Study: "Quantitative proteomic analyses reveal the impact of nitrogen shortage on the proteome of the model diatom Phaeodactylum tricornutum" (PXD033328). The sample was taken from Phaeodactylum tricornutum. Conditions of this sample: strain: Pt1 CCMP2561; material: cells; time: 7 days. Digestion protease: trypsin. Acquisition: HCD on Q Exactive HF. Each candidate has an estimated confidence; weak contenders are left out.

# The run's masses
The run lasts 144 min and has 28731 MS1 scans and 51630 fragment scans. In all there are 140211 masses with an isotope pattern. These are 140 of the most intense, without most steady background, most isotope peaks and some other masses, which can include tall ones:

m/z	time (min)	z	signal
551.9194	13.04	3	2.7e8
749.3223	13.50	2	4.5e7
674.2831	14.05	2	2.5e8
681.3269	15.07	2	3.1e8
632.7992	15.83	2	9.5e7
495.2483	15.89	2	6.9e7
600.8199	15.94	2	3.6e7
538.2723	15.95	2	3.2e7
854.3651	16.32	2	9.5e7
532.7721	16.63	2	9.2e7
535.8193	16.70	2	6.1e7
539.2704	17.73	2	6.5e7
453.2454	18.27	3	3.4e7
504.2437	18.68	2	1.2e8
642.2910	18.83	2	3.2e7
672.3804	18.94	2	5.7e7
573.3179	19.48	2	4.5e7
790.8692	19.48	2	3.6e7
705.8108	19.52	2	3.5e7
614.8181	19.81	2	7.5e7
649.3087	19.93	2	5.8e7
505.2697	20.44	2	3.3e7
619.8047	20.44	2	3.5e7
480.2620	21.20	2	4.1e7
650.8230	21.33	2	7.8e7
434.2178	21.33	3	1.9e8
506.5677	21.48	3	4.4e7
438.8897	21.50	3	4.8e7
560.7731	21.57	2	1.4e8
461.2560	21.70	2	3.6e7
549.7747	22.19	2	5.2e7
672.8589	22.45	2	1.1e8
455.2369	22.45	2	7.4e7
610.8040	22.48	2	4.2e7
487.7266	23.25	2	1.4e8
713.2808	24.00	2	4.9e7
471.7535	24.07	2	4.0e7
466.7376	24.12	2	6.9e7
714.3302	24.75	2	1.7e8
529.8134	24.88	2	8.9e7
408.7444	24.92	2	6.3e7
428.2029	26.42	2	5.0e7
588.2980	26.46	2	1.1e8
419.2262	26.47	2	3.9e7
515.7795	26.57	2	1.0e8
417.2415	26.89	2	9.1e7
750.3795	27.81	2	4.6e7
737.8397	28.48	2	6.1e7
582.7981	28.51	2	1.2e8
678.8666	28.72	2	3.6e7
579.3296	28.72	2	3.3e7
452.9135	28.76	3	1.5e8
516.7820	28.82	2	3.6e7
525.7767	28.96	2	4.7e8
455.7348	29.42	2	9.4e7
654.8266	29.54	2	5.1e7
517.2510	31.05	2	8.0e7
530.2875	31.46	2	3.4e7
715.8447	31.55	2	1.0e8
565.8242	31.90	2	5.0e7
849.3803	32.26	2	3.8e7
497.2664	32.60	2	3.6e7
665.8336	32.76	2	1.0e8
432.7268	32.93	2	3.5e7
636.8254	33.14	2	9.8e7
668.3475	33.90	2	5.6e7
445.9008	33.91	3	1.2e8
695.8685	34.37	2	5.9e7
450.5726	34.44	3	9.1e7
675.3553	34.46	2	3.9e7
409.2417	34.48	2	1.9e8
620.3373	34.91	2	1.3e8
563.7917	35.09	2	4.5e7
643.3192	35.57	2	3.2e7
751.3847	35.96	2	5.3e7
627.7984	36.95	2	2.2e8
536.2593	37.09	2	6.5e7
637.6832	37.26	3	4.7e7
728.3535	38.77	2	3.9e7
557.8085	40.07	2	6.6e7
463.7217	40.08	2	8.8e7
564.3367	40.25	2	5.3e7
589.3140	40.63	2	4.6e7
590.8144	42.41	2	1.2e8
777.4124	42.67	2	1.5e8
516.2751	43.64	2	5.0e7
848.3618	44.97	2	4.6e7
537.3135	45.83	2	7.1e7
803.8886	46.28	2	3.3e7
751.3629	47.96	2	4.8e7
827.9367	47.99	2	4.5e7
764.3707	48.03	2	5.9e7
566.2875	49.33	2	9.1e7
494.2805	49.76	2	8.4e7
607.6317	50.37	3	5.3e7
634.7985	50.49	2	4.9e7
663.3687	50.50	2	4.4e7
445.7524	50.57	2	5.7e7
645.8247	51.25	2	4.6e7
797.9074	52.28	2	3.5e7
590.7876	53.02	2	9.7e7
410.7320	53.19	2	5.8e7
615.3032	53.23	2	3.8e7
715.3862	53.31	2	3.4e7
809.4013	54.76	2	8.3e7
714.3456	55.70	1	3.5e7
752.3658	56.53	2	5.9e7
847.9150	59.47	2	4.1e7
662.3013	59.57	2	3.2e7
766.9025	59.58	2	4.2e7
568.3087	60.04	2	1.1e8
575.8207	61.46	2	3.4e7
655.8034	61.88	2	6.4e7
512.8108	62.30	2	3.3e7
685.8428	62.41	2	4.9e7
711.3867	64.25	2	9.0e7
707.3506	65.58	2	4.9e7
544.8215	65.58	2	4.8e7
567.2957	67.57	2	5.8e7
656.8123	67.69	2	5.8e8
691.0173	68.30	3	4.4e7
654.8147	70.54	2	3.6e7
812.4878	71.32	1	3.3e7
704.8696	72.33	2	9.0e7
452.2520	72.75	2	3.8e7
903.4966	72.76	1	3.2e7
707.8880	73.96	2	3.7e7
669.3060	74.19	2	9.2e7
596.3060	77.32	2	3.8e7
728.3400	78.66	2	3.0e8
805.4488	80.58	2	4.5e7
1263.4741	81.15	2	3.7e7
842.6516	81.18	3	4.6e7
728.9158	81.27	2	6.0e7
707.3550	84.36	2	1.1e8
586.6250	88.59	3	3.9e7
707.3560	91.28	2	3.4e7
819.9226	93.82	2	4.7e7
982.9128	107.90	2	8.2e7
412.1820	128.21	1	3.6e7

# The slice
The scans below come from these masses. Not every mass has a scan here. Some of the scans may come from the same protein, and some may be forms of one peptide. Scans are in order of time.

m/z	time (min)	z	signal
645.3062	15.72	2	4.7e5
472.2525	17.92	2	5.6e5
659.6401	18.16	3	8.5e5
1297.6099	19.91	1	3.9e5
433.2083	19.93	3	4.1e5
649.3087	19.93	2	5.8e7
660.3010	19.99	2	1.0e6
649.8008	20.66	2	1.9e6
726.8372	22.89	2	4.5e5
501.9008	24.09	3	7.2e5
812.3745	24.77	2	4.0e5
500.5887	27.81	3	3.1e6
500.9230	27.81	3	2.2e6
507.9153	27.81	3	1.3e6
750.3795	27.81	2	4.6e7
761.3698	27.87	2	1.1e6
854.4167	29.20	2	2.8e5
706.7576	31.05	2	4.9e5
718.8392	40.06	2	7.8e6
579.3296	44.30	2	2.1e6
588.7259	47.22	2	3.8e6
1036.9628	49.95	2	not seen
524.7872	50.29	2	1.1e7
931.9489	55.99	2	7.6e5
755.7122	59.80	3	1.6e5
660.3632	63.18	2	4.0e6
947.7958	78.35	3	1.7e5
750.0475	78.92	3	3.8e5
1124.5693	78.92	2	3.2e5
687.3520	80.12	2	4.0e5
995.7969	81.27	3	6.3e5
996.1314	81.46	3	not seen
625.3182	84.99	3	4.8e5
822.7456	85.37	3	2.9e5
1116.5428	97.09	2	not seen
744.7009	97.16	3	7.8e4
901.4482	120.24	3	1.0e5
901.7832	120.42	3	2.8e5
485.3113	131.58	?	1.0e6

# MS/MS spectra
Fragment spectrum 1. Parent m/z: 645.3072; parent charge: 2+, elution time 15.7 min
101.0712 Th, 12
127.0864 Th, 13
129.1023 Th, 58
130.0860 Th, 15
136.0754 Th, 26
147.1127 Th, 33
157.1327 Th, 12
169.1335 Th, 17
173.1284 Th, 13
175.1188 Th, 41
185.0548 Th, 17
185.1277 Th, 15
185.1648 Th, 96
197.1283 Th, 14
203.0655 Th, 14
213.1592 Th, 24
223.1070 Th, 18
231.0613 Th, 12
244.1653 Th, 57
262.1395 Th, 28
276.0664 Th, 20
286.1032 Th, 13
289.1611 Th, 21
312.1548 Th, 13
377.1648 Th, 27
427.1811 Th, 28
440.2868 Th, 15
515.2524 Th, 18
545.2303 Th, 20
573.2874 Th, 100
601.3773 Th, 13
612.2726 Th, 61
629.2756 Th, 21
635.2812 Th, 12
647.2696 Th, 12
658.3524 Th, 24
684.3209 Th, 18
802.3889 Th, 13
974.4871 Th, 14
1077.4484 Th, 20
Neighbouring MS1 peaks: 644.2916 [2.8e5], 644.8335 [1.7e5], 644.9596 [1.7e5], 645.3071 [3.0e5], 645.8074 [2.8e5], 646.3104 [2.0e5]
Proposed sequence: VIDC[Carbamidomethyl]TQPVDDK (0.99)
Peak identities: y1 at 147.1127; y2 at 262.1395; y3 at 377.1648; y5 at 573.2874; y7 at 802.3889; y9 at 1077.4484; b2 at 213.1592; y1-H2O at 129.1023; y1-NH3 at 130.0860; y6-NH3 at 684.3209; a2 at 185.1648; int(PVD) at 312.1548; int(PVDD) at 427.1811; Imm-Q at 101.0712

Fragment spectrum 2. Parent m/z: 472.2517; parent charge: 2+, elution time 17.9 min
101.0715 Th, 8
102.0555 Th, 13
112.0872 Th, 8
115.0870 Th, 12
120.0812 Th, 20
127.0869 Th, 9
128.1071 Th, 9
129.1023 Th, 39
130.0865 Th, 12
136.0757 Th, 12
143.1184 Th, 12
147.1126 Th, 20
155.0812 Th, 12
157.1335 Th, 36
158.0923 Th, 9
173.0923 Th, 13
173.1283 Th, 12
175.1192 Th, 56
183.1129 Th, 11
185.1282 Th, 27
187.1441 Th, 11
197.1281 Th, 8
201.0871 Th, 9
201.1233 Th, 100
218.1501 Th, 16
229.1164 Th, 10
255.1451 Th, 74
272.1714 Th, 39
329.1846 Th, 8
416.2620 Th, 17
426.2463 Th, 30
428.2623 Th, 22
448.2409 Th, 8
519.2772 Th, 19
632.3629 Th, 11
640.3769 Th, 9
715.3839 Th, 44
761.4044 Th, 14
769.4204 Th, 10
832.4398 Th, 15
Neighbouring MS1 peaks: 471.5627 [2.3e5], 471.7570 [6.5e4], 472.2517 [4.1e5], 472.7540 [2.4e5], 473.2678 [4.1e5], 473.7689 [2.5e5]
Proposed sequence: DLGNQGLAR (0.90)
Peak identities: y1 at 175.1192; y4 at 416.2620; y7 at 715.3839; b2 at 229.1164; y1-NH3 at 158.0923; a2 at 201.1233; Imm-Q at 101.0715; Imm-R-NH3 at 112.0872

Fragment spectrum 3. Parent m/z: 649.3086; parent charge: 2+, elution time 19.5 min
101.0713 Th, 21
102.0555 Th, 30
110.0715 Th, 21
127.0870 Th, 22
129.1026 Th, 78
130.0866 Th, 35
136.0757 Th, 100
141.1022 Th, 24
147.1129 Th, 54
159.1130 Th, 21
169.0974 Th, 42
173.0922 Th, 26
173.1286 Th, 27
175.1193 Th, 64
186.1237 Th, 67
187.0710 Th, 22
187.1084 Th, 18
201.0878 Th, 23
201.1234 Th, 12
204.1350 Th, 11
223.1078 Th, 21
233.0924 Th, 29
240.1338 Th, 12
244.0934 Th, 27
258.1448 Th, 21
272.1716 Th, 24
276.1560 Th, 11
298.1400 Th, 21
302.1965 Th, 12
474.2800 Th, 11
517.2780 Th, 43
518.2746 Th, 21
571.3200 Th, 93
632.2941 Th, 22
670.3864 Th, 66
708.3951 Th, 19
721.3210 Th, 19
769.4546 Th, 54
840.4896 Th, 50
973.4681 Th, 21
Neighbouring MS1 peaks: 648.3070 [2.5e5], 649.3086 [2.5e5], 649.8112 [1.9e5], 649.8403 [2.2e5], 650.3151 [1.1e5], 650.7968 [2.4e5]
Proposed sequence: VSENC[Carbamidomethyl]AYVVEK (0.90)
Peak identities: y1 at 147.1129; y2 at 276.1560; y6 at 708.3951; b2 at 187.1084; y1-H2O at 129.1026; y1-NH3 at 130.0866; y2-H2O at 258.1448; b2-H2O at 169.0974; b3-H2O at 298.1400; a2 at 159.1130; Imm-E at 102.0555; Imm-Y at 136.0757

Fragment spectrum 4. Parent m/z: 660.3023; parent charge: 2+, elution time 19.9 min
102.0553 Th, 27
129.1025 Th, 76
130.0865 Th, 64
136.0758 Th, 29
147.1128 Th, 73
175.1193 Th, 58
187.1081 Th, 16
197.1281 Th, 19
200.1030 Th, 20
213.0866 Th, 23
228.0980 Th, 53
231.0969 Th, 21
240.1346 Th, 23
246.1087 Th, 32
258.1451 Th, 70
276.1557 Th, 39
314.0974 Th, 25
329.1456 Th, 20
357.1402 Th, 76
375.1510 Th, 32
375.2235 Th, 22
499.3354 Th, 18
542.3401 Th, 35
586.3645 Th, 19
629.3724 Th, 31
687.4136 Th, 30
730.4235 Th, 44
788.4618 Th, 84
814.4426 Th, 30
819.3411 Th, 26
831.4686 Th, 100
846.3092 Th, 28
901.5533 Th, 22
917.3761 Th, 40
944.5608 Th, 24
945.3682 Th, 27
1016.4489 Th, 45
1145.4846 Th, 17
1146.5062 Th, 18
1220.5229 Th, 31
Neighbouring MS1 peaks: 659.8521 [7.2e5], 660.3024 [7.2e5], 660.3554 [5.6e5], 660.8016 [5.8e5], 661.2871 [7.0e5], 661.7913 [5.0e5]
Against scan 3, this peptide measures about 21.99 Da heavier. Shared peaks include that scan's b2, y1 and y2.
Proposed sequence: VSENC[Carbamidomethyl]AYVVEK with a sodium ion in place of a proton (+21.982 Da) (unlocalised) (0.90)
Peak identities: y1 at 147.1128; y2 at 276.1557; y3 at 375.2235; y10 at 1220.5229; b2 at 187.1081; b7 at 846.3092; b8 at 945.3682; y1-H2O at 129.1025; y1-NH3 at 130.0865; y2-H2O at 258.1451; a8 at 917.3761; Imm-E at 102.0553; Imm-Y at 136.0758

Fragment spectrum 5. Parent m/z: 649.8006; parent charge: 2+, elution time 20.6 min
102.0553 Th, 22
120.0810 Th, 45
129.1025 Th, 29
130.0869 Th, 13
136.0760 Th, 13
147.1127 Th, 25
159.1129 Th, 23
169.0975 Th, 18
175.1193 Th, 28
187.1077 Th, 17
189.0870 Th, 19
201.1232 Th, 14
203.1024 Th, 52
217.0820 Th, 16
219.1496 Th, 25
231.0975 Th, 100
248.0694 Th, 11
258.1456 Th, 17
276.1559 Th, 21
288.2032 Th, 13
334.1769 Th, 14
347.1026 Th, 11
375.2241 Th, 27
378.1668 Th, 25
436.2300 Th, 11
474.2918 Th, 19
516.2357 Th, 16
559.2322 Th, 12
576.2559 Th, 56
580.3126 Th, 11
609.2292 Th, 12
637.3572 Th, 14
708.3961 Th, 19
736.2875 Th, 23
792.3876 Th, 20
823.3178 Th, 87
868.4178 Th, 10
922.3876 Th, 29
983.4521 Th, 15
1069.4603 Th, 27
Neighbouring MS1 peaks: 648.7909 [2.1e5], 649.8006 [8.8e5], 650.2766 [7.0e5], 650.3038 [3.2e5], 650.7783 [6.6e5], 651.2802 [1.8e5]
Compared with scan 3, the neutral mass is about 0.98 Da heavier. The peaks in common include scan 3's b2, y1, y2 and y6.
Proposed sequence: VSEN[Deamidated]C[Carbamidomethyl]AYVVEK (0.99)
Peak identities: y1 at 147.1127; y2 at 276.1559; y3 at 375.2241; y4 at 474.2918; y5 at 637.3572; y6 at 708.3961; y7 at 868.4178; y8 at 983.4521; b2 at 187.1077; y1-H2O at 129.1025; y1-NH3 at 130.0869; y2-H2O at 258.1456; b2-H2O at 169.0975; a2 at 159.1129; int(AYV) at 334.1769; int(N[Deamidated]C[Carbamidomethyl]A) at 347.1026; Imm-E at 102.0553; Imm-Y at 136.0760

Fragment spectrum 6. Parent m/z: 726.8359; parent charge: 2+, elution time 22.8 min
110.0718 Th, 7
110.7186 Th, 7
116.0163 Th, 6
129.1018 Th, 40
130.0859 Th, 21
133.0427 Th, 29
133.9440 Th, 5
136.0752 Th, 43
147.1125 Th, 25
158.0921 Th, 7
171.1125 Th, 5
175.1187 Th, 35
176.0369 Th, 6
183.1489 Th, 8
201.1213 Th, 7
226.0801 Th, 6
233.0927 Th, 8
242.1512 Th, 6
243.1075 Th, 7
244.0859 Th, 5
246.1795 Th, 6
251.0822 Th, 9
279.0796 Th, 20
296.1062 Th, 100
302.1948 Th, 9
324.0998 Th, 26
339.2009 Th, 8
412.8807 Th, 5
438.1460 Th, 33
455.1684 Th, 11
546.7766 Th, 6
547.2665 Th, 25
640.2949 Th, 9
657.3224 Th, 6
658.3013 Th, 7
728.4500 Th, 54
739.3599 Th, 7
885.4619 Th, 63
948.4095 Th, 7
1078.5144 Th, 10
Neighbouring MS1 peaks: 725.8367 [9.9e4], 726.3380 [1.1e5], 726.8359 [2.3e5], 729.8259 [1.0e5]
Proposed sequence: C[Carbamidomethyl]YNQPLQGDEVK picked at isotope +2 (0.98)
Peak identities: y1 at 147.1125; y2 at 246.1795; y5 at 547.2665; y8 at 885.4619; b2 at 324.0998; b3 at 438.1460; y1-H2O at 129.1018; y1-NH3 at 130.0859; y6-H2O at 657.3224; y6-NH3 at 658.3013; a1 at 133.0427; a2 at 296.1062; int(NQ) at 243.1075; int(QPL) at 339.2009; int(PLQGDE) at 640.2949; Imm-Y at 136.0752

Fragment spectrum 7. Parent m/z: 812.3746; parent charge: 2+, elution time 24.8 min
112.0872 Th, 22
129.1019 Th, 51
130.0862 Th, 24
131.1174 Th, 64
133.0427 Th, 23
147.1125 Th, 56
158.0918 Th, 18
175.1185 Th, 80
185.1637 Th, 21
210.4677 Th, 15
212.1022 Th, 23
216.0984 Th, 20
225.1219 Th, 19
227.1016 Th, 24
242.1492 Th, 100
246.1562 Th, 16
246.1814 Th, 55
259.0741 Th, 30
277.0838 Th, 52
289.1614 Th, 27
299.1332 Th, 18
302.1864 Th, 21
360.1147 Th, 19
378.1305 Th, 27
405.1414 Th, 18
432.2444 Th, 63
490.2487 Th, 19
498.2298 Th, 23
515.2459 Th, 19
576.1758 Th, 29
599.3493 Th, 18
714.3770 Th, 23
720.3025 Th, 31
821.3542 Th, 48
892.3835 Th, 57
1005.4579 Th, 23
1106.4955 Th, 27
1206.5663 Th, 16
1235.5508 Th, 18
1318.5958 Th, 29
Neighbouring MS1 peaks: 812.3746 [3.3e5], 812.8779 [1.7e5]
Proposed sequence: LQM[Oxidation]ETLATDDEDVK (0.99)
Peak identities: y1 at 147.1125; y2 at 246.1814; y4 at 490.2487; y6 at 720.3025; y7 at 821.3542; y8 at 892.3835; y9 at 1005.4579; y11 at 1235.5508; b2 at 242.1492; y1-H2O at 129.1019; y1-NH3 at 130.0862; y12-CH4SO at 1318.5958; b2-NH3 at 225.1219; int(M[Oxidation]ET) at 378.1305; int(QM[Oxidation]E) at 405.1414

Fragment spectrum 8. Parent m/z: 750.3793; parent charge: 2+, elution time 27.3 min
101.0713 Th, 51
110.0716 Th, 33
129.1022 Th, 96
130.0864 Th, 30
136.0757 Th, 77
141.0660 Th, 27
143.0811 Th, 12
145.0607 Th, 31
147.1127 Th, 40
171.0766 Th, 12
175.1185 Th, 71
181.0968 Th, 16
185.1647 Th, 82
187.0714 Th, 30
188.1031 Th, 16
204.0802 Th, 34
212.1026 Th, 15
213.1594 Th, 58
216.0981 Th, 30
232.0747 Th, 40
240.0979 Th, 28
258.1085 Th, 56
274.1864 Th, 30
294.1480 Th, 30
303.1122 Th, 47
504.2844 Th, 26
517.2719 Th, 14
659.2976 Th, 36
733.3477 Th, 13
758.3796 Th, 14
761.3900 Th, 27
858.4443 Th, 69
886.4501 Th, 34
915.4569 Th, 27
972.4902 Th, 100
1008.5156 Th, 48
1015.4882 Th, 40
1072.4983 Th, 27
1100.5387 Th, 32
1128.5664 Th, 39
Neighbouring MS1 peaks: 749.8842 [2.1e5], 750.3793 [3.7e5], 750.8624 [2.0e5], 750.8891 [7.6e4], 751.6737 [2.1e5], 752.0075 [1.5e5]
Proposed sequence: LVNTPNQDNPLM[Oxidation]K (0.99)
Peak identities: y1 at 147.1127; y2 at 294.1480; y4 at 504.2844; y6 at 733.3477; y9 at 1072.4983; b2 at 213.1594; y1-H2O at 129.1022; y1-NH3 at 130.0864; y9-CH4SO at 1008.5156; a2 at 185.1647; Imm-Q at 101.0713
Another precursor seems to contribute: SGQQQGGPPFGGEVR, 2+, precursor 750.86. Ions: b2 at 145.0607; y1 at 175.1185; y2 at 274.1864; y5 at 517.2719; y7 at 761.3900; y8 at 858.4443; y10 at 972.4902

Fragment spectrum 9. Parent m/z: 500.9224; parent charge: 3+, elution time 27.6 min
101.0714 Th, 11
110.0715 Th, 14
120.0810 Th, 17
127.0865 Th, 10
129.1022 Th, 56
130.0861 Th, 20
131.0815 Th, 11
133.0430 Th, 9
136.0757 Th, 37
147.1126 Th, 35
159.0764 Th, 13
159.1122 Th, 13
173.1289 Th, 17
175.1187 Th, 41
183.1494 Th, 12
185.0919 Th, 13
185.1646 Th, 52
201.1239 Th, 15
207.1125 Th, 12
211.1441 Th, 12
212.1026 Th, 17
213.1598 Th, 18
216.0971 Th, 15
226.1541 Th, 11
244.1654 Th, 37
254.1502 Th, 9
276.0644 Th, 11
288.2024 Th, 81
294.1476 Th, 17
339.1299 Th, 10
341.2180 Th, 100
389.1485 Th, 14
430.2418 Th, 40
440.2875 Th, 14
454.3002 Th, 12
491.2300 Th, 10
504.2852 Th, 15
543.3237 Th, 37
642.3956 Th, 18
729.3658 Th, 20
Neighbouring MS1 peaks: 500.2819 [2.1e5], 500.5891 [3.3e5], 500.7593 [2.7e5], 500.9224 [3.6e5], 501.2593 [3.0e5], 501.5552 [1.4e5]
Proposed sequence: LVNTPNQDNPLM[Oxidation]K picked at isotope +1 (0.80)
Peak identities: y1 at 147.1126; y2 at 294.1476; y4 at 504.2852; b2 at 213.1598; y1-H2O at 129.1022; y1-NH3 at 130.0861; y4-CH4SO at 440.2875; a2 at 185.1646; Imm-Q at 101.0714

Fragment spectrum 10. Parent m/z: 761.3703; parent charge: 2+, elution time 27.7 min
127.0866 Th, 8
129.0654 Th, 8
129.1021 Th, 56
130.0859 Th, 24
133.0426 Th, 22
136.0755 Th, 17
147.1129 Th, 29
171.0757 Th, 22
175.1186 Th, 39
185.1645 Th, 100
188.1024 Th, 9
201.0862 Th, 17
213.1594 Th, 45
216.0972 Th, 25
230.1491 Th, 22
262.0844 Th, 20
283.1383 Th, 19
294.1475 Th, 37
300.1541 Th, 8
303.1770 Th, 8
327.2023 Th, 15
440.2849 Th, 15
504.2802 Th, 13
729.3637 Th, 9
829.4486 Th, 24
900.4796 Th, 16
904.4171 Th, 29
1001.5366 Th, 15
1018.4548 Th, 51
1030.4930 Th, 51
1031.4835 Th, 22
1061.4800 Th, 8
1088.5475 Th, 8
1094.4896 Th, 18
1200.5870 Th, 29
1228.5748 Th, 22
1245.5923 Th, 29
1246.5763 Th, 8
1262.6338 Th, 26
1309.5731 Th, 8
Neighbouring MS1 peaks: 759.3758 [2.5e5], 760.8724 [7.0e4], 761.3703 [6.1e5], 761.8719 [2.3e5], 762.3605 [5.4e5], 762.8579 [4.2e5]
Against scan 8, this peptide measures about 21.98 Da heavier. The peaks in common include scan 8's b2, y1, y2 and y4. Shifted by that mass: that scan's y9 to 1094.4896.
Proposed sequence: LVNTPNQDNPLM[Oxidation]K with a sodium ion in place of a proton (+21.982 Da); the site is not settled (0.90)
Peak identities: y1 at 147.1129; y2 at 294.1475; y4 at 504.2802; y9 at 1094.4896; y11 at 1309.5731; b2 at 213.1594; b3 at 327.2023; b8 at 904.4171; b9 at 1018.4548; y1-H2O at 129.1021; y1-NH3 at 130.0859; y2-CH4SO at 230.1491; y4-CH4SO at 440.2849; y9-CH4SO at 1030.4930; a2 at 185.1645; int(NT-CO) at 188.1024; int(NT) at 216.0972

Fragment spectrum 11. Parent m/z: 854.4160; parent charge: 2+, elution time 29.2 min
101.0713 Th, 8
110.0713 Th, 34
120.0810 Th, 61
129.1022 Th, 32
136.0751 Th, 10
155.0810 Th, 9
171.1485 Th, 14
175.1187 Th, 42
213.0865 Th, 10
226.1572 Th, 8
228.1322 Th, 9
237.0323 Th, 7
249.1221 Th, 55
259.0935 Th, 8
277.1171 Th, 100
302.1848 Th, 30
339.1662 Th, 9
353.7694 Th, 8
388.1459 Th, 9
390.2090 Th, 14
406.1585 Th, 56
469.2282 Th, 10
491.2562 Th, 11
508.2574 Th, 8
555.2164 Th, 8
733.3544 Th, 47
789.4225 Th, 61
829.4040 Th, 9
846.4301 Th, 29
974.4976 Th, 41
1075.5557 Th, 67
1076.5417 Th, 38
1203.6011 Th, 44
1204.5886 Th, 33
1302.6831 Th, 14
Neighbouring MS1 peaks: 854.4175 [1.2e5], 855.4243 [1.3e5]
Proposed sequence: FEEVQTQLNQTSQR (0.99)
Peak identities: y1 at 175.1187; y3 at 390.2090; y4 at 491.2562; y6 at 733.3544; y7 at 846.4301; y8 at 974.4976; y9 at 1075.5557; y10 at 1203.6011; y11 at 1302.6831; b2 at 277.1171; b3 at 406.1585; y7-NH3 at 829.4040; b3-H2O at 388.1459; a2 at 249.1221; int(VQ) at 228.1322; int(EE) at 259.0935; Imm-Q at 101.0713; Imm-F at 120.0810

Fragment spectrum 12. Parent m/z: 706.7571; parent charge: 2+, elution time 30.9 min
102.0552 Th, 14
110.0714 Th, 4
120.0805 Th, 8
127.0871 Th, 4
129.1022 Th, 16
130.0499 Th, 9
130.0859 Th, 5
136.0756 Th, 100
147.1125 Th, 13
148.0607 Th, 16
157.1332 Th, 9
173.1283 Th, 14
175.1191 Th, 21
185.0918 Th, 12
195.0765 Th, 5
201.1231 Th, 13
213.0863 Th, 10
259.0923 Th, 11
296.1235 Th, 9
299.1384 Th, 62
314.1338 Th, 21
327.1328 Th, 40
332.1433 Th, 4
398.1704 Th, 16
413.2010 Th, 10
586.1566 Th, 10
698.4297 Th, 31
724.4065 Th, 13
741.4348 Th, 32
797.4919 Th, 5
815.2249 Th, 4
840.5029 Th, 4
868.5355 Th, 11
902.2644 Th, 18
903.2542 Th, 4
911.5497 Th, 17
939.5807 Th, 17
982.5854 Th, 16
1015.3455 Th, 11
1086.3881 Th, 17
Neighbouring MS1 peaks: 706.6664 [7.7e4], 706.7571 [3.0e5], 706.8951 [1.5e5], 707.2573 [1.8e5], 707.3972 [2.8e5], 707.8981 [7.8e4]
Proposed sequence: YYAISGGDGDDEE + a sodium ion in place of a proton (+21.982 Da) (site open) (0.90)
Peak identities: y1 at 148.0607; y5 at 586.1566; y8 at 815.2249; y9 at 902.2644; y10 at 1015.3455; y11 at 1086.3881; b2 at 327.1328; b3 at 398.1704; y1-H2O at 130.0499; y2-H2O at 259.0923; a2 at 299.1384; int(IS-CO) at 173.1283; int(IS) at 201.1231; Imm-E at 102.0552; Imm-Y at 136.0756

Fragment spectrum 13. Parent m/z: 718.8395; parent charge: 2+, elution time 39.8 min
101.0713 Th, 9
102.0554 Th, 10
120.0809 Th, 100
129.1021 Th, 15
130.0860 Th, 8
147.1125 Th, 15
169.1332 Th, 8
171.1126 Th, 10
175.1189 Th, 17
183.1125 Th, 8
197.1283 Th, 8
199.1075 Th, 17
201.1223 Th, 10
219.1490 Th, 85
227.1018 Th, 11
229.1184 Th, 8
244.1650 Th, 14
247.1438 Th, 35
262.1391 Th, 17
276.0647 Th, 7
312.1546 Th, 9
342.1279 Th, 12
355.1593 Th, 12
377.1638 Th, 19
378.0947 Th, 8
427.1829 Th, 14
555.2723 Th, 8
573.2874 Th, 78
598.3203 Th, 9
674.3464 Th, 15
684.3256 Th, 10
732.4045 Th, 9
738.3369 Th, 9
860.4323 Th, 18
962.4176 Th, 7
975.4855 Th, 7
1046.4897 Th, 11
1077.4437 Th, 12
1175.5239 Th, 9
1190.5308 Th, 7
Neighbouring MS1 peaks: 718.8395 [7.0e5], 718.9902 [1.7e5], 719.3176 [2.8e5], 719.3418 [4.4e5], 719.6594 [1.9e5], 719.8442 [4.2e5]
Compared with scan 1, this peptide measures about 147.06 Da heavier. Recurring here: that scan's y1, y2, y3, y5 and y9.
Proposed sequence: FVIDC[Carbamidomethyl]TQPVDDK (0.99)
Peak identities: y1 at 147.1125; y2 at 262.1391; y3 at 377.1638; y5 at 573.2874; y8 at 962.4176; y9 at 1077.4437; y10 at 1190.5308; b2 at 247.1438; b10 at 1175.5239; y1-H2O at 129.1021; y1-NH3 at 130.0860; y5-H2O at 555.2723; y6-NH3 at 684.3256; a2 at 219.1490; int(PV-CO) at 169.1332; int(PV) at 197.1283; int(ID-CO) at 201.1223; int(ID) at 229.1184; int(DC[Carbamidomethyl]) at 276.0647; int(PVD) at 312.1546; int(PVDD) at 427.1829; Imm-Q at 101.0713; Imm-F at 120.0809

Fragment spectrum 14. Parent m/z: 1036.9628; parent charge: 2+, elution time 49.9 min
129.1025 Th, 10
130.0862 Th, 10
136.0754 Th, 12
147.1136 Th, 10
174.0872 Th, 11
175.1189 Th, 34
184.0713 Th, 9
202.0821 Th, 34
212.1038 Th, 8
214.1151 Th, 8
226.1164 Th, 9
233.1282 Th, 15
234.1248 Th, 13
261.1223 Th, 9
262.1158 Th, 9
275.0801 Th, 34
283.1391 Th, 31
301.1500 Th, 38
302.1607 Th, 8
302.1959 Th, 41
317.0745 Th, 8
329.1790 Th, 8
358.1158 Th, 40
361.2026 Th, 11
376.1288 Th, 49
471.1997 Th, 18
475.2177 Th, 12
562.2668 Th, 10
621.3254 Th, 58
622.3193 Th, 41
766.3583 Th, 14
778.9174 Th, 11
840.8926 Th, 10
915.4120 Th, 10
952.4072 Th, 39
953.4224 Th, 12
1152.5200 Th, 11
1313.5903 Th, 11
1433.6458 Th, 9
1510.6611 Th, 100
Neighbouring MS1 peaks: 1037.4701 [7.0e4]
Proposed sequence: NSVNFPTC[Carbamidomethyl]SLGEC[Carbamidomethyl]SGSTVR picked at isotope +1 (0.90)
Peak identities: y1 at 175.1189; y7 at 766.3583; y9 at 952.4072; y11 at 1152.5200; y14 at 1510.6611; b2 at 202.0821; b3 at 301.1500; b5 at 562.2668; b2-H2O at 184.0713; b3-H2O at 283.1391; a2 at 174.0872

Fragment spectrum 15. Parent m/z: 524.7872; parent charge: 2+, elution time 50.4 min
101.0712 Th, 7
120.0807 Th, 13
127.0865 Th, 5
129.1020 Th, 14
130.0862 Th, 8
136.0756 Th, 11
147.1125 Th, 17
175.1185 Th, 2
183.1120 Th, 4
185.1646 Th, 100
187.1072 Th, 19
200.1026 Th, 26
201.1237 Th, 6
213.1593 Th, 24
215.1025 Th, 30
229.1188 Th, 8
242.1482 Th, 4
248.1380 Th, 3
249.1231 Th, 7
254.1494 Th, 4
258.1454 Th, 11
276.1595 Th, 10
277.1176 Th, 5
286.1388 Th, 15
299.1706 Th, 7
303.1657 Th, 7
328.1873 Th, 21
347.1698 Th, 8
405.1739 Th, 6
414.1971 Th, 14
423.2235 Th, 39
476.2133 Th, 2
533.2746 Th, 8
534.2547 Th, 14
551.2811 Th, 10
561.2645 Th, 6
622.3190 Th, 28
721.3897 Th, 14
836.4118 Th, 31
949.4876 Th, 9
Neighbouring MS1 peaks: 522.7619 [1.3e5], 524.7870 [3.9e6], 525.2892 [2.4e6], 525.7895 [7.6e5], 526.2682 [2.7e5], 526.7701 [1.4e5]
Proposed sequence: VLDVAQFEK (0.99)
Peak identities: y1 at 147.1125; y3 at 423.2235; y4 at 551.2811; y5 at 622.3190; y6 at 721.3897; y7 at 836.4118; y8 at 949.4876; b2 at 213.1593; b3 at 328.1873; y1-H2O at 129.1020; y1-NH3 at 130.0862; y2-H2O at 258.1454; y4-H2O at 533.2746; y4-NH3 at 534.2547; a2 at 185.1646; int(DV-CO) at 187.1072; int(AQ) at 200.1026; int(LD-CO) at 201.1237; int(DV) at 215.1025; int(LD) at 229.1188; int(FE-CO) at 249.1231; int(FE) at 277.1176; int(DVA) at 286.1388; int(VAQ) at 299.1706; int(AQF) at 347.1698; int(QFE) at 405.1739; int(DVAQ) at 414.1971; int(AQFE) at 476.2133; Imm-Q at 101.0712; Imm-F at 120.0807

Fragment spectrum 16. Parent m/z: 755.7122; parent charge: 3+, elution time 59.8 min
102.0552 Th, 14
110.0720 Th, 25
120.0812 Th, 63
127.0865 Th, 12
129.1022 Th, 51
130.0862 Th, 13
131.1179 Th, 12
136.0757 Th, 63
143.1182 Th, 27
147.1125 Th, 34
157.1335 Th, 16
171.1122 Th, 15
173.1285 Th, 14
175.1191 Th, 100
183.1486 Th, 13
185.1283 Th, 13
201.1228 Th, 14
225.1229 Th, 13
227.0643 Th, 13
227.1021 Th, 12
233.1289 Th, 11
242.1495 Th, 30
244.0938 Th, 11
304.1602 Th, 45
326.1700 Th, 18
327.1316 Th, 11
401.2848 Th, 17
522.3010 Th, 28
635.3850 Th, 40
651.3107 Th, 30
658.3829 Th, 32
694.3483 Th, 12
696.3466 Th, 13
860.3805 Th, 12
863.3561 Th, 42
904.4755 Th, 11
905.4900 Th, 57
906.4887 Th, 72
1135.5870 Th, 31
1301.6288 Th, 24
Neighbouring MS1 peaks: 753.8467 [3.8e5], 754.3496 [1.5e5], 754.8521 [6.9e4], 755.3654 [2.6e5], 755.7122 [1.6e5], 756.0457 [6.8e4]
Proposed sequence: LQM[Oxidation]ETLATDDEDVKAADILR picked at isotope +2 (0.60)
Peak identities: y1 at 175.1191; y3 at 401.2848; y6 at 658.3829; b2 at 242.1495; b2-NH3 at 225.1229; Imm-E at 102.0552

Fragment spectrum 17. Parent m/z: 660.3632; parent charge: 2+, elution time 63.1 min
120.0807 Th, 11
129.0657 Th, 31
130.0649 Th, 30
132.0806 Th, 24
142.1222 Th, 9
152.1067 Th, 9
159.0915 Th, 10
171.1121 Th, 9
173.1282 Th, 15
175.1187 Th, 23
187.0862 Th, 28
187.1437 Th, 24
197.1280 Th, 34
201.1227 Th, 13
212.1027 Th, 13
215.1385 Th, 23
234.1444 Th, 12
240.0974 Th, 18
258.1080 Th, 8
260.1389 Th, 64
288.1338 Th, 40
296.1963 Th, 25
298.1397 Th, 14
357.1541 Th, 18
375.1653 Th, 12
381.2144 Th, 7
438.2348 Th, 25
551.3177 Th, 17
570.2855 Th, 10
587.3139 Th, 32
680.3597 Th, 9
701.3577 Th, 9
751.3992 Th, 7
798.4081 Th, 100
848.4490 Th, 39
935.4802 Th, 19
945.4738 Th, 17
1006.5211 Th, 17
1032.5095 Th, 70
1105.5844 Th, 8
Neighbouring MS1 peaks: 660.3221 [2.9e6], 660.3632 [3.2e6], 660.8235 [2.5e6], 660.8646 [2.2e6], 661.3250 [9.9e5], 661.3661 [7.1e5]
Proposed sequence: LTVASPAELGFSK (0.99)
Peak identities: y2 at 234.1444; y3 at 381.2144; y4 at 438.2348; y5 at 551.3177; y6 at 680.3597; y7 at 751.3992; y8 at 848.4490; y9 at 935.4802; y10 at 1006.5211; y11 at 1105.5844; b2 at 215.1385; b2-H2O at 197.1280; b3-H2O at 296.1963; a2 at 187.1437; int(PAE) at 298.1397; Imm-F at 120.0807

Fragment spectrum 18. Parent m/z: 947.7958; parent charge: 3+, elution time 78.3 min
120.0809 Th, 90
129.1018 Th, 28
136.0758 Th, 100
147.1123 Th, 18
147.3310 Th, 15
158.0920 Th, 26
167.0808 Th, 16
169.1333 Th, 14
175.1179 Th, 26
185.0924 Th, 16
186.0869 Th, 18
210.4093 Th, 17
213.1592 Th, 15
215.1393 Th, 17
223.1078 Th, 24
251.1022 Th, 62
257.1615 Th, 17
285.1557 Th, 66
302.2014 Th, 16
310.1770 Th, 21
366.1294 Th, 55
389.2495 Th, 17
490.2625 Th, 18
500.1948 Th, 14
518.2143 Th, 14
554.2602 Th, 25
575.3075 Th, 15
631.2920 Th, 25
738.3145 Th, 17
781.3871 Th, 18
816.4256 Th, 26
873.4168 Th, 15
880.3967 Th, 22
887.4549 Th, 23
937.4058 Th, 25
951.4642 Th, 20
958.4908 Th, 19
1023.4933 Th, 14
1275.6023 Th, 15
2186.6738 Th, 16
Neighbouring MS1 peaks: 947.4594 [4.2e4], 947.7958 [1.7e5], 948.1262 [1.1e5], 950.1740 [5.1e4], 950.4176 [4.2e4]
Proposed sequence: NAVILPHLGASTEEAEDAAASM[Oxidation]AADTIR picked at isotope +1 (0.60)
Peak identities: y1 at 175.1179; y3 at 389.2495; y5 at 575.3075; y9 at 951.4642; b2 at 186.0869; b3 at 285.1557; y9-CH4SO at 887.4549; y10-CH4SO at 958.4908; a2 at 158.0920; a3 at 257.1615

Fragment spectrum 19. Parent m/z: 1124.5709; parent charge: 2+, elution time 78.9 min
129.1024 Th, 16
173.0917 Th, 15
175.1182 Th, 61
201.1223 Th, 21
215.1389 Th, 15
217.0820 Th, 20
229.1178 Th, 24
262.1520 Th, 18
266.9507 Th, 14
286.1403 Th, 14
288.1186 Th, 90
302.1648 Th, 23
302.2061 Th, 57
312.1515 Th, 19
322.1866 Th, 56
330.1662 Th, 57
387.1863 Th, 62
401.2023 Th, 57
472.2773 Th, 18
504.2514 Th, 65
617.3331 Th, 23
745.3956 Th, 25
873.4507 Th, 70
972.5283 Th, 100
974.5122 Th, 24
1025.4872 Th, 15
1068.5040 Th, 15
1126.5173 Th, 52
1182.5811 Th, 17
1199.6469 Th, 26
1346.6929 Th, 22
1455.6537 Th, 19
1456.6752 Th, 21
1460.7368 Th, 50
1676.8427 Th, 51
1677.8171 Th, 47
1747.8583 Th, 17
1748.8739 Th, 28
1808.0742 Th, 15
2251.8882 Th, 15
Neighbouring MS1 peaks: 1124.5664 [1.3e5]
Proposed sequence: ITDAVASENFNIVQQINQSR picked at isotope +1 (0.99)
Peak identities: y1 at 175.1182; y2 at 262.1520; y4 at 504.2514; y5 at 617.3331; y6 at 745.3956; y7 at 873.4507; y8 at 972.5283; y10 at 1199.6469; y12 at 1460.7368; y14 at 1676.8427; y15 at 1747.8583; b2 at 215.1389; b3 at 330.1662; b4 at 401.2023; b3-H2O at 312.1515; int(TD) at 217.0820; int(DAV) at 286.1403; int(TDA) at 288.1186; int(TDAV) at 387.1863; y15 isotope at 1748.8739

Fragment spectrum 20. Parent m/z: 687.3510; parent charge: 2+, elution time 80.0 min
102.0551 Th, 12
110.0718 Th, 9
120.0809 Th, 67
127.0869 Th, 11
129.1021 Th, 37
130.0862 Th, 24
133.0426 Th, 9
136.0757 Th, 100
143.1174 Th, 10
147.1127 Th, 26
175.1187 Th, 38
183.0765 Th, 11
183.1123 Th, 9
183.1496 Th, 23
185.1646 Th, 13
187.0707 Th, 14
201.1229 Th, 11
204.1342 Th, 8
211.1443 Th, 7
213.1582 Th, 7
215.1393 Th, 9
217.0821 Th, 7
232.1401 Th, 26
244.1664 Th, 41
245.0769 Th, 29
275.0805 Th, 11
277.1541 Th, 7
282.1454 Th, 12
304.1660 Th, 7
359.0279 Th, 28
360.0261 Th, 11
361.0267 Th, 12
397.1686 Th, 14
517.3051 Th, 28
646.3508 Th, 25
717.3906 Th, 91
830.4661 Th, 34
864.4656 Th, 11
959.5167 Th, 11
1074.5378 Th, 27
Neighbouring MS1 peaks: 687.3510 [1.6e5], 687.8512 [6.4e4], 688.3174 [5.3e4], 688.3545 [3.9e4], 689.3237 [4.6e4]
Proposed sequence: EGLDEIAETALGR (0.99)
Peak identities: y1 at 175.1187; y2 at 232.1401; y5 at 517.3051; y6 at 646.3508; y7 at 717.3906; y8 at 830.4661; y9 at 959.5167; y10 at 1074.5378; b2 at 187.0707; b3-H2O at 282.1454; b4-H2O at 397.1686; a1 at 102.0551

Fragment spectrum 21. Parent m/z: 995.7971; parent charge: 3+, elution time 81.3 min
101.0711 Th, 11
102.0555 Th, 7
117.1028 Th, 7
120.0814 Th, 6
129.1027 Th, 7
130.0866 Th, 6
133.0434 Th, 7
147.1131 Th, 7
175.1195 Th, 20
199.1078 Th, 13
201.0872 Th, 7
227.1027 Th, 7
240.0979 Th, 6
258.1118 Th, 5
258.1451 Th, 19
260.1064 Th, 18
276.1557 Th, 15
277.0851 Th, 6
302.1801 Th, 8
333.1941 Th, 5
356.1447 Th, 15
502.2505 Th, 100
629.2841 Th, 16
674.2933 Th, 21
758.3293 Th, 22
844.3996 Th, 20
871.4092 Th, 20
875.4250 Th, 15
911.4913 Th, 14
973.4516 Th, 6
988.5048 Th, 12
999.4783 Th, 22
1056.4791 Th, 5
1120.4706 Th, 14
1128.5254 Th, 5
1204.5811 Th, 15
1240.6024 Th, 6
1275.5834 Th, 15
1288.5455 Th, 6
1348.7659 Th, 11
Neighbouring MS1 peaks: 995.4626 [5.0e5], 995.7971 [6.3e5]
Proposed sequence: EPVLSHTELTDAEEQAIM[Oxidation]EGLGDPEEK picked at isotope +2 (0.90)
Peak identities: y1 at 147.1131; y2 at 276.1557; y4 at 502.2505; y6 at 674.2933; y8 at 844.3996; y9 at 973.4516; y10 at 1120.4706; b2 at 227.1027; y1-H2O at 129.1027; y1-NH3 at 130.0866; y2-H2O at 258.1451; y10-CH4SO at 1056.4791; y12-CH4SO at 1240.6024; b8-H2O at 875.4250; b9-H2O at 988.5048; b11-H2O at 1204.5811; a1 at 102.0555; a2 at 199.1078; int(AE) at 201.0872; int(M[Oxidation]E) at 277.0851; int(PEE) at 356.1447; Imm-Q at 101.0711

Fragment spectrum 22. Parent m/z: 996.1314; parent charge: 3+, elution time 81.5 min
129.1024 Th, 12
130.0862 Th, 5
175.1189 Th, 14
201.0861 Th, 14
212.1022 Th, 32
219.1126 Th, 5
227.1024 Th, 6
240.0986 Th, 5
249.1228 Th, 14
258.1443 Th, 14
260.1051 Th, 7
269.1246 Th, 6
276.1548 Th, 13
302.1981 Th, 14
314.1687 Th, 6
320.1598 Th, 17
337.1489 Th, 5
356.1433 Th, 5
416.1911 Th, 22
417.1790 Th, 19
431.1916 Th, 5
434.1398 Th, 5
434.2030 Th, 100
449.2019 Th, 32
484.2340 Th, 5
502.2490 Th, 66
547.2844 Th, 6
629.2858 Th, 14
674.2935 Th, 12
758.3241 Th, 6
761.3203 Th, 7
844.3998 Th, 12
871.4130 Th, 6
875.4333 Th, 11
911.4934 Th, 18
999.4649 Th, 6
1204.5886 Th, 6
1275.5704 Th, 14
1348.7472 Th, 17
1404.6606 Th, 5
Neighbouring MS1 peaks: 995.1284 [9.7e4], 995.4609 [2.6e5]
Proposed sequence: EPVLSHTELTDAEEQAIM[Oxidation]EGLGDPEEK picked at isotope +3 (0.60)
Peak identities: y2 at 276.1548; y4 at 502.2490; y6 at 674.2935; y8 at 844.3998; b2 at 227.1024; y1-H2O at 129.1024; y1-NH3 at 130.0862; y2-H2O at 258.1443; y4-H2O at 484.2340; b8-H2O at 875.4333; b11-H2O at 1204.5886; b13-H2O at 1404.6606; int(PEE) at 356.1433

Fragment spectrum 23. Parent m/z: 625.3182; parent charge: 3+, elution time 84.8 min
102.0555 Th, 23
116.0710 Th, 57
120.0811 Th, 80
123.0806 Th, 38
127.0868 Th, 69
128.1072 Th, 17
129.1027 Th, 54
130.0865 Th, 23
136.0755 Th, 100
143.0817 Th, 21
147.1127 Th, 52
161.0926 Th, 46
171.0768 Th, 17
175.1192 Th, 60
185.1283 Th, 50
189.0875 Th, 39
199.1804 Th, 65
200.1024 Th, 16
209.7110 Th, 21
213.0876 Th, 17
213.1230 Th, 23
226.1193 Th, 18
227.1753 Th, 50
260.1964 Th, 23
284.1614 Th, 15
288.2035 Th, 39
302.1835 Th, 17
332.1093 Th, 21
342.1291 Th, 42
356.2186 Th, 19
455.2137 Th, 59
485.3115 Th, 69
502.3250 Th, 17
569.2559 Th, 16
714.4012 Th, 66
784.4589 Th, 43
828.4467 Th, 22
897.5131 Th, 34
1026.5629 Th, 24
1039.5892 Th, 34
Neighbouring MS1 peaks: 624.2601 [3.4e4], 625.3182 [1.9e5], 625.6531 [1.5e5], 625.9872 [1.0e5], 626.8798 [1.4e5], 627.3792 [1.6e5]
Proposed sequence: unassigned

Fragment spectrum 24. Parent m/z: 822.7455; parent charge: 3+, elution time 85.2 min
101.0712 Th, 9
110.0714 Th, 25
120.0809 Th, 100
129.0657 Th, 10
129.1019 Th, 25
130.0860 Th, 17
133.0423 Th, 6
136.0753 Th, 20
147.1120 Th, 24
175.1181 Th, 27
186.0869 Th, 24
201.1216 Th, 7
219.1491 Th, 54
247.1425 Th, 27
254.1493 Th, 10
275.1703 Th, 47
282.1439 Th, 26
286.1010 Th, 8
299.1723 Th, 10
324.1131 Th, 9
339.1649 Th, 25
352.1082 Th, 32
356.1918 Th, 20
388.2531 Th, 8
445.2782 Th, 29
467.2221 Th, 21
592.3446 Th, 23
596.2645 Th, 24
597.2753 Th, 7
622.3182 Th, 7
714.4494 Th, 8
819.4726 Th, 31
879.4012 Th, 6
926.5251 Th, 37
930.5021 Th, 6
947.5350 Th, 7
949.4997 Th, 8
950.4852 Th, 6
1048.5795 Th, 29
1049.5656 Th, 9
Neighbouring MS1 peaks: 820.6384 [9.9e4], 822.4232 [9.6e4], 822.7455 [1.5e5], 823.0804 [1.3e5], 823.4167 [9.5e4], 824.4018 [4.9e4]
Against scan 15, the neutral mass is about 1417.65 Da heavier. Shared peaks include scan 15's y1, y5 and y8.
Proposed sequence: FVIDC[Carbamidomethyl]TQPVDDKVLDVAQFEK (0.90)
Peak identities: y1 at 147.1120; y5 at 622.3182; y8 at 949.4997; y9 at 1048.5795; b2 at 247.1425; y1-H2O at 129.1019; y1-NH3 at 130.0860; a2 at 219.1491; int(VAQ) at 299.1723; Imm-Q at 101.0712; Imm-F at 120.0809; Imm-C(cam) at 133.0423

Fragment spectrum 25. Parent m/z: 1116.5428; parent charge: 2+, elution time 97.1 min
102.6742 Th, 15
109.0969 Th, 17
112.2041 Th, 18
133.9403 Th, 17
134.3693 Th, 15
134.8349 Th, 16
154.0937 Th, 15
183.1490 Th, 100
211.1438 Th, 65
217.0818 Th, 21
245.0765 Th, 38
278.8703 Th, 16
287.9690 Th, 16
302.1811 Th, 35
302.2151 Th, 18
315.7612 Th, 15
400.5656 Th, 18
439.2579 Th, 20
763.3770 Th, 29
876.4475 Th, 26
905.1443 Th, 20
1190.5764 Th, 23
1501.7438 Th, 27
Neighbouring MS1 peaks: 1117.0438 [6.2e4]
Proposed sequence: DEVPILDLM[Oxidation]ENAIEAGPAYR (0.60)
Peak identities: y7 at 763.3770; y8 at 876.4475; y11 at 1190.5764; b2 at 245.0765; a2 at 217.0818; int(EVPI) at 439.2579

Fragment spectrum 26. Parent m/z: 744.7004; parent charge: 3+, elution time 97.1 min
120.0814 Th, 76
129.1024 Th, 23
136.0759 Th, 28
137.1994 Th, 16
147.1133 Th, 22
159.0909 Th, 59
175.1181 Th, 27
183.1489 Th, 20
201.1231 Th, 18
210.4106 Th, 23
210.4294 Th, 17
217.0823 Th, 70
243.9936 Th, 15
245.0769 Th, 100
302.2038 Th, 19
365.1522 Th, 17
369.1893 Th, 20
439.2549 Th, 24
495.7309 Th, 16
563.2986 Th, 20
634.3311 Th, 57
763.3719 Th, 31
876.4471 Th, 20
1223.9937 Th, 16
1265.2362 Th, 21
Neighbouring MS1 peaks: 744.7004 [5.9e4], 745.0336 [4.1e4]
Proposed sequence: DEVPILDLM[Oxidation]ENAIEAGPAYR (0.90)
Peak identities: y1 at 175.1181; y5 at 563.2986; y6 at 634.3311; y7 at 763.3719; y8 at 876.4471; b2 at 245.0769; a2 at 217.0823; int(EVPI) at 439.2549; Imm-Y at 136.0759

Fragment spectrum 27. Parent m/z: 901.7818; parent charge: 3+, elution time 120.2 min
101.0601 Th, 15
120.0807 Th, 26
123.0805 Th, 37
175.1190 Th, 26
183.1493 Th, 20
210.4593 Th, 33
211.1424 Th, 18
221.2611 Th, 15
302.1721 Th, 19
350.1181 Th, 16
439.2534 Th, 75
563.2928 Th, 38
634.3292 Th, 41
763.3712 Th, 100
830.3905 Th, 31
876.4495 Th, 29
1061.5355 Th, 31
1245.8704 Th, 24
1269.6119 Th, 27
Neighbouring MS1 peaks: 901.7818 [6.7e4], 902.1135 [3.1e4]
Proposed sequence: ATEGKDEVPILDLMENAIEAGPAYR picked at isotope +1 (0.90)
Peak identities: y1 at 175.1190; y5 at 563.2928; y6 at 634.3292; y7 at 763.3712; y8 at 876.4495; y10 at 1061.5355; b8 at 830.3905; int(PI-CO) at 183.1493; int(PI) at 211.1424; int(EVPI) at 439.2534

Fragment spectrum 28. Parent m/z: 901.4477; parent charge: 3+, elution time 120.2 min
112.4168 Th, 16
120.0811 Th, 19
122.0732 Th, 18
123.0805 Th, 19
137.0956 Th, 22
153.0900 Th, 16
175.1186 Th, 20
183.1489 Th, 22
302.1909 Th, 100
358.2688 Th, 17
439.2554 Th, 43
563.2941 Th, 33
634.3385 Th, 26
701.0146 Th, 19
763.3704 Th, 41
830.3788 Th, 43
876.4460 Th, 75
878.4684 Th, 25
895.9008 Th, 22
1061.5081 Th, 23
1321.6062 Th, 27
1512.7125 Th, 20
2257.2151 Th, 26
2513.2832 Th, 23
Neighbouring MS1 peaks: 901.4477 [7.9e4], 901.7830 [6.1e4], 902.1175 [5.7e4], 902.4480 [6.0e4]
Relative to scan 26, the neutral mass is about 470.24 Da heavier. Recurring here: scan 26's y1, y5, y6, y7 and y8.
Proposed sequence: ATEGKDEVPILDLMENAIEAGPAYR (0.90)
Peak identities: y1 at 175.1186; y5 at 563.2941; y6 at 634.3385; y7 at 763.3704; y8 at 876.4460; y12 at 1321.6062; b8 at 830.3788; b20-H2O++ at 1061.5081; int(EVPI) at 439.2554

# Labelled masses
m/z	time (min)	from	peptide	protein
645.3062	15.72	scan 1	VIDC[Carbamidomethyl]TQPVDDK	Large ribosomal subunit protein eL22 (A0A8J9S5Z7)
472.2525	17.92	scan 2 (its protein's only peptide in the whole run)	DLGNQGLAR	phosphoglycerate dehydrogenase (B7FY72) (rests on one peptide)
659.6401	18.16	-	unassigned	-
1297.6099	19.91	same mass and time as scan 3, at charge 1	VSENC[Carbamidomethyl]AYVVEK	Superoxide dismutase (A0A8J9S3M0)
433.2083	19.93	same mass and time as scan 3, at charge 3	VSENC[Carbamidomethyl]AYVVEK	Superoxide dismutase (A0A8J9S3M0)
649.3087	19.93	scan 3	VSENC[Carbamidomethyl]AYVVEK	Superoxide dismutase (A0A8J9S3M0)
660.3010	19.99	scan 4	VSENC[Carbamidomethyl]AYVVEK with a sodium ion in place of a proton (+21.982 Da); the site is not settled	Superoxide dismutase (A0A8J9S3M0)
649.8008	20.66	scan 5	VSEN[Deamidated]C[Carbamidomethyl]AYVVEK	Superoxide dismutase (A0A8J9S3M0)
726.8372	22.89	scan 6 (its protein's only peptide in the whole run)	C[Carbamidomethyl]YNQPLQGDEVK picked at isotope +2	Nucleoporin Nup54 alpha-helical domain-containing protein (A0A8J9X429) (rests on one peptide)
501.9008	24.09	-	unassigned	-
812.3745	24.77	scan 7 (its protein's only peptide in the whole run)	LQM[Oxidation]ETLATDDEDVK	Ribosomal protein L9 domain-containing protein (B7G1A9) (rests on one peptide)
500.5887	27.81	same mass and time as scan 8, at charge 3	LVNTPNQDNPLM[Oxidation]K	Superoxide dismutase (A0A8J9S3M0)
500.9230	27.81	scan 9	LVNTPNQDNPLM[Oxidation]K picked at isotope +1 (uncertain)	Superoxide dismutase (A0A8J9S3M0), if the peptide is right
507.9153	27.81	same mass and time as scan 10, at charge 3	LVNTPNQDNPLM[Oxidation]K + a sodium ion in place of a proton (+21.982 Da) (site open)	Superoxide dismutase (A0A8J9S3M0)
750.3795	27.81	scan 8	LVNTPNQDNPLM[Oxidation]K	Superoxide dismutase (A0A8J9S3M0)
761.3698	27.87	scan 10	LVNTPNQDNPLM[Oxidation]K with a sodium ion in place of a proton (+21.982 Da); the site is not settled	Superoxide dismutase (A0A8J9S3M0)
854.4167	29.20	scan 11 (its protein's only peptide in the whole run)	FEEVQTQLNQTSQR	Nucleoporin Nup54 alpha-helical domain-containing protein (A0A8J9X429) (rests on one peptide)
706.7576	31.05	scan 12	YYAISGGDGDDEE, carrying a sodium ion in place of a proton (+21.982 Da) at an undetermined site	Large ribosomal subunit protein eL22 (A0A8J9S5Z7)
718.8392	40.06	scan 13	FVIDC[Carbamidomethyl]TQPVDDK	Large ribosomal subunit protein eL22 (A0A8J9S5Z7)
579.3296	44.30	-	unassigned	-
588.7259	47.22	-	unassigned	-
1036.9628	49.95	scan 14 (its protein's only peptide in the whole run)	NSVNFPTC[Carbamidomethyl]SLGEC[Carbamidomethyl]SGSTVR picked at isotope +1	phosphoglycerate dehydrogenase (B7FY72) (rests on one peptide)
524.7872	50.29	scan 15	VLDVAQFEK	Large ribosomal subunit protein eL22 (A0A8J9S5Z7)
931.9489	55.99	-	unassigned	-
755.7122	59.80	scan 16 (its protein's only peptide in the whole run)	LQM[Oxidation]ETLATDDEDVKAADILR picked at isotope +2 (uncertain)	Ribosomal protein L9 domain-containing protein (B7G1A9), if the peptide is right (rests on one peptide)
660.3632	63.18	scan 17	LTVASPAELGFSK	Large ribosomal subunit protein eL22 (A0A8J9S5Z7)
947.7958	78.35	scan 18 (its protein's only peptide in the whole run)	NAVILPHLGASTEEAEDAAASM[Oxidation]AADTIR picked at isotope +1 (uncertain)	phosphoglycerate dehydrogenase (B7FY72), if the peptide is right (rests on one peptide)
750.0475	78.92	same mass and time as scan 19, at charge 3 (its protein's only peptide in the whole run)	ITDAVASENFNIVQQINQSR picked at isotope +1	phosphoglycerate dehydrogenase (B7FY72) (rests on one peptide)
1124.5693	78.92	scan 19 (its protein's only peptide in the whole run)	ITDAVASENFNIVQQINQSR picked at isotope +1	phosphoglycerate dehydrogenase (B7FY72) (rests on one peptide)
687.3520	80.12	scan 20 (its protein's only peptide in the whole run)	EGLDEIAETALGR	Clp ATPase C-terminal domain-containing protein (A0A8J9XCV7) (rests on one peptide)
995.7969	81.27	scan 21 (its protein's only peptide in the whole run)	EPVLSHTELTDAEEQAIM[Oxidation]EGLGDPEEK picked at isotope +2	Ribosomal protein L9 domain-containing protein (B7G1A9) (rests on one peptide)
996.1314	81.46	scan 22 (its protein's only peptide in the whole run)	EPVLSHTELTDAEEQAIM[Oxidation]EGLGDPEEK picked at isotope +3 (uncertain)	Ribosomal protein L9 domain-containing protein (B7G1A9), if the peptide is right (rests on one peptide)
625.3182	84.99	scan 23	unassigned	-
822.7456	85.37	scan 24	FVIDC[Carbamidomethyl]TQPVDDKVLDVAQFEK	Large ribosomal subunit protein eL22 (A0A8J9S5Z7)
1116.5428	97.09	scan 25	DEVPILDLM[Oxidation]ENAIEAGPAYR (uncertain)	Superoxide dismutase (A0A8J9S3M0), if the peptide is right
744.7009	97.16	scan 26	DEVPILDLM[Oxidation]ENAIEAGPAYR	Superoxide dismutase (A0A8J9S3M0)
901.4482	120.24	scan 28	ATEGKDEVPILDLMENAIEAGPAYR	Superoxide dismutase (A0A8J9S3M0)
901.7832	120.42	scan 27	ATEGKDEVPILDLMENAIEAGPAYR picked at isotope +1	Superoxide dismutase (A0A8J9S3M0)
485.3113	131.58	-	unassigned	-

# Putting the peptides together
- Scans 1, 12, 13, 15, 17 and 24: 6 peptides of Large ribosomal subunit protein eL22 (PTTT1_LOCUS20354, A0A8J9S5Z7). These scans cover residues 10-30, 59-71 and 105-117 of its 117 residues.
- Scans 2, 14 and 19: 3 peptides of phosphoglycerate dehydrogenase (PHATRDRAFT_45592, B7FY72). These scans cover residues 147-155, 340-358 and 373-392 of its 452 residues. Scan 18 may belong here too.
- Scans 3, 4, 5, 8, 10, 26, 27 and 28: 4 peptides of Superoxide dismutase (PTTT1_LOCUS13902, A0A8J9S3M0). These scans cover residues 41-65, 142-154 and 198-208 of its 216 residues. Scans 9 and 25 may belong here too.
- Scans 6 and 11: 2 peptides of Nucleoporin Nup54 alpha-helical domain-containing protein (PTTT1_LOCUS25938, A0A8J9X429). These scans cover residues 303-316 and 336-347 of its 395 residues.
- Scans 7 and 21: 2 peptides of Ribosomal protein L9 domain-containing protein (PHATRDRAFT_36420, B7G1A9). These scans cover residues 96-109 and 169-195 of its 227 residues. Scans 16 and 22 may belong here too.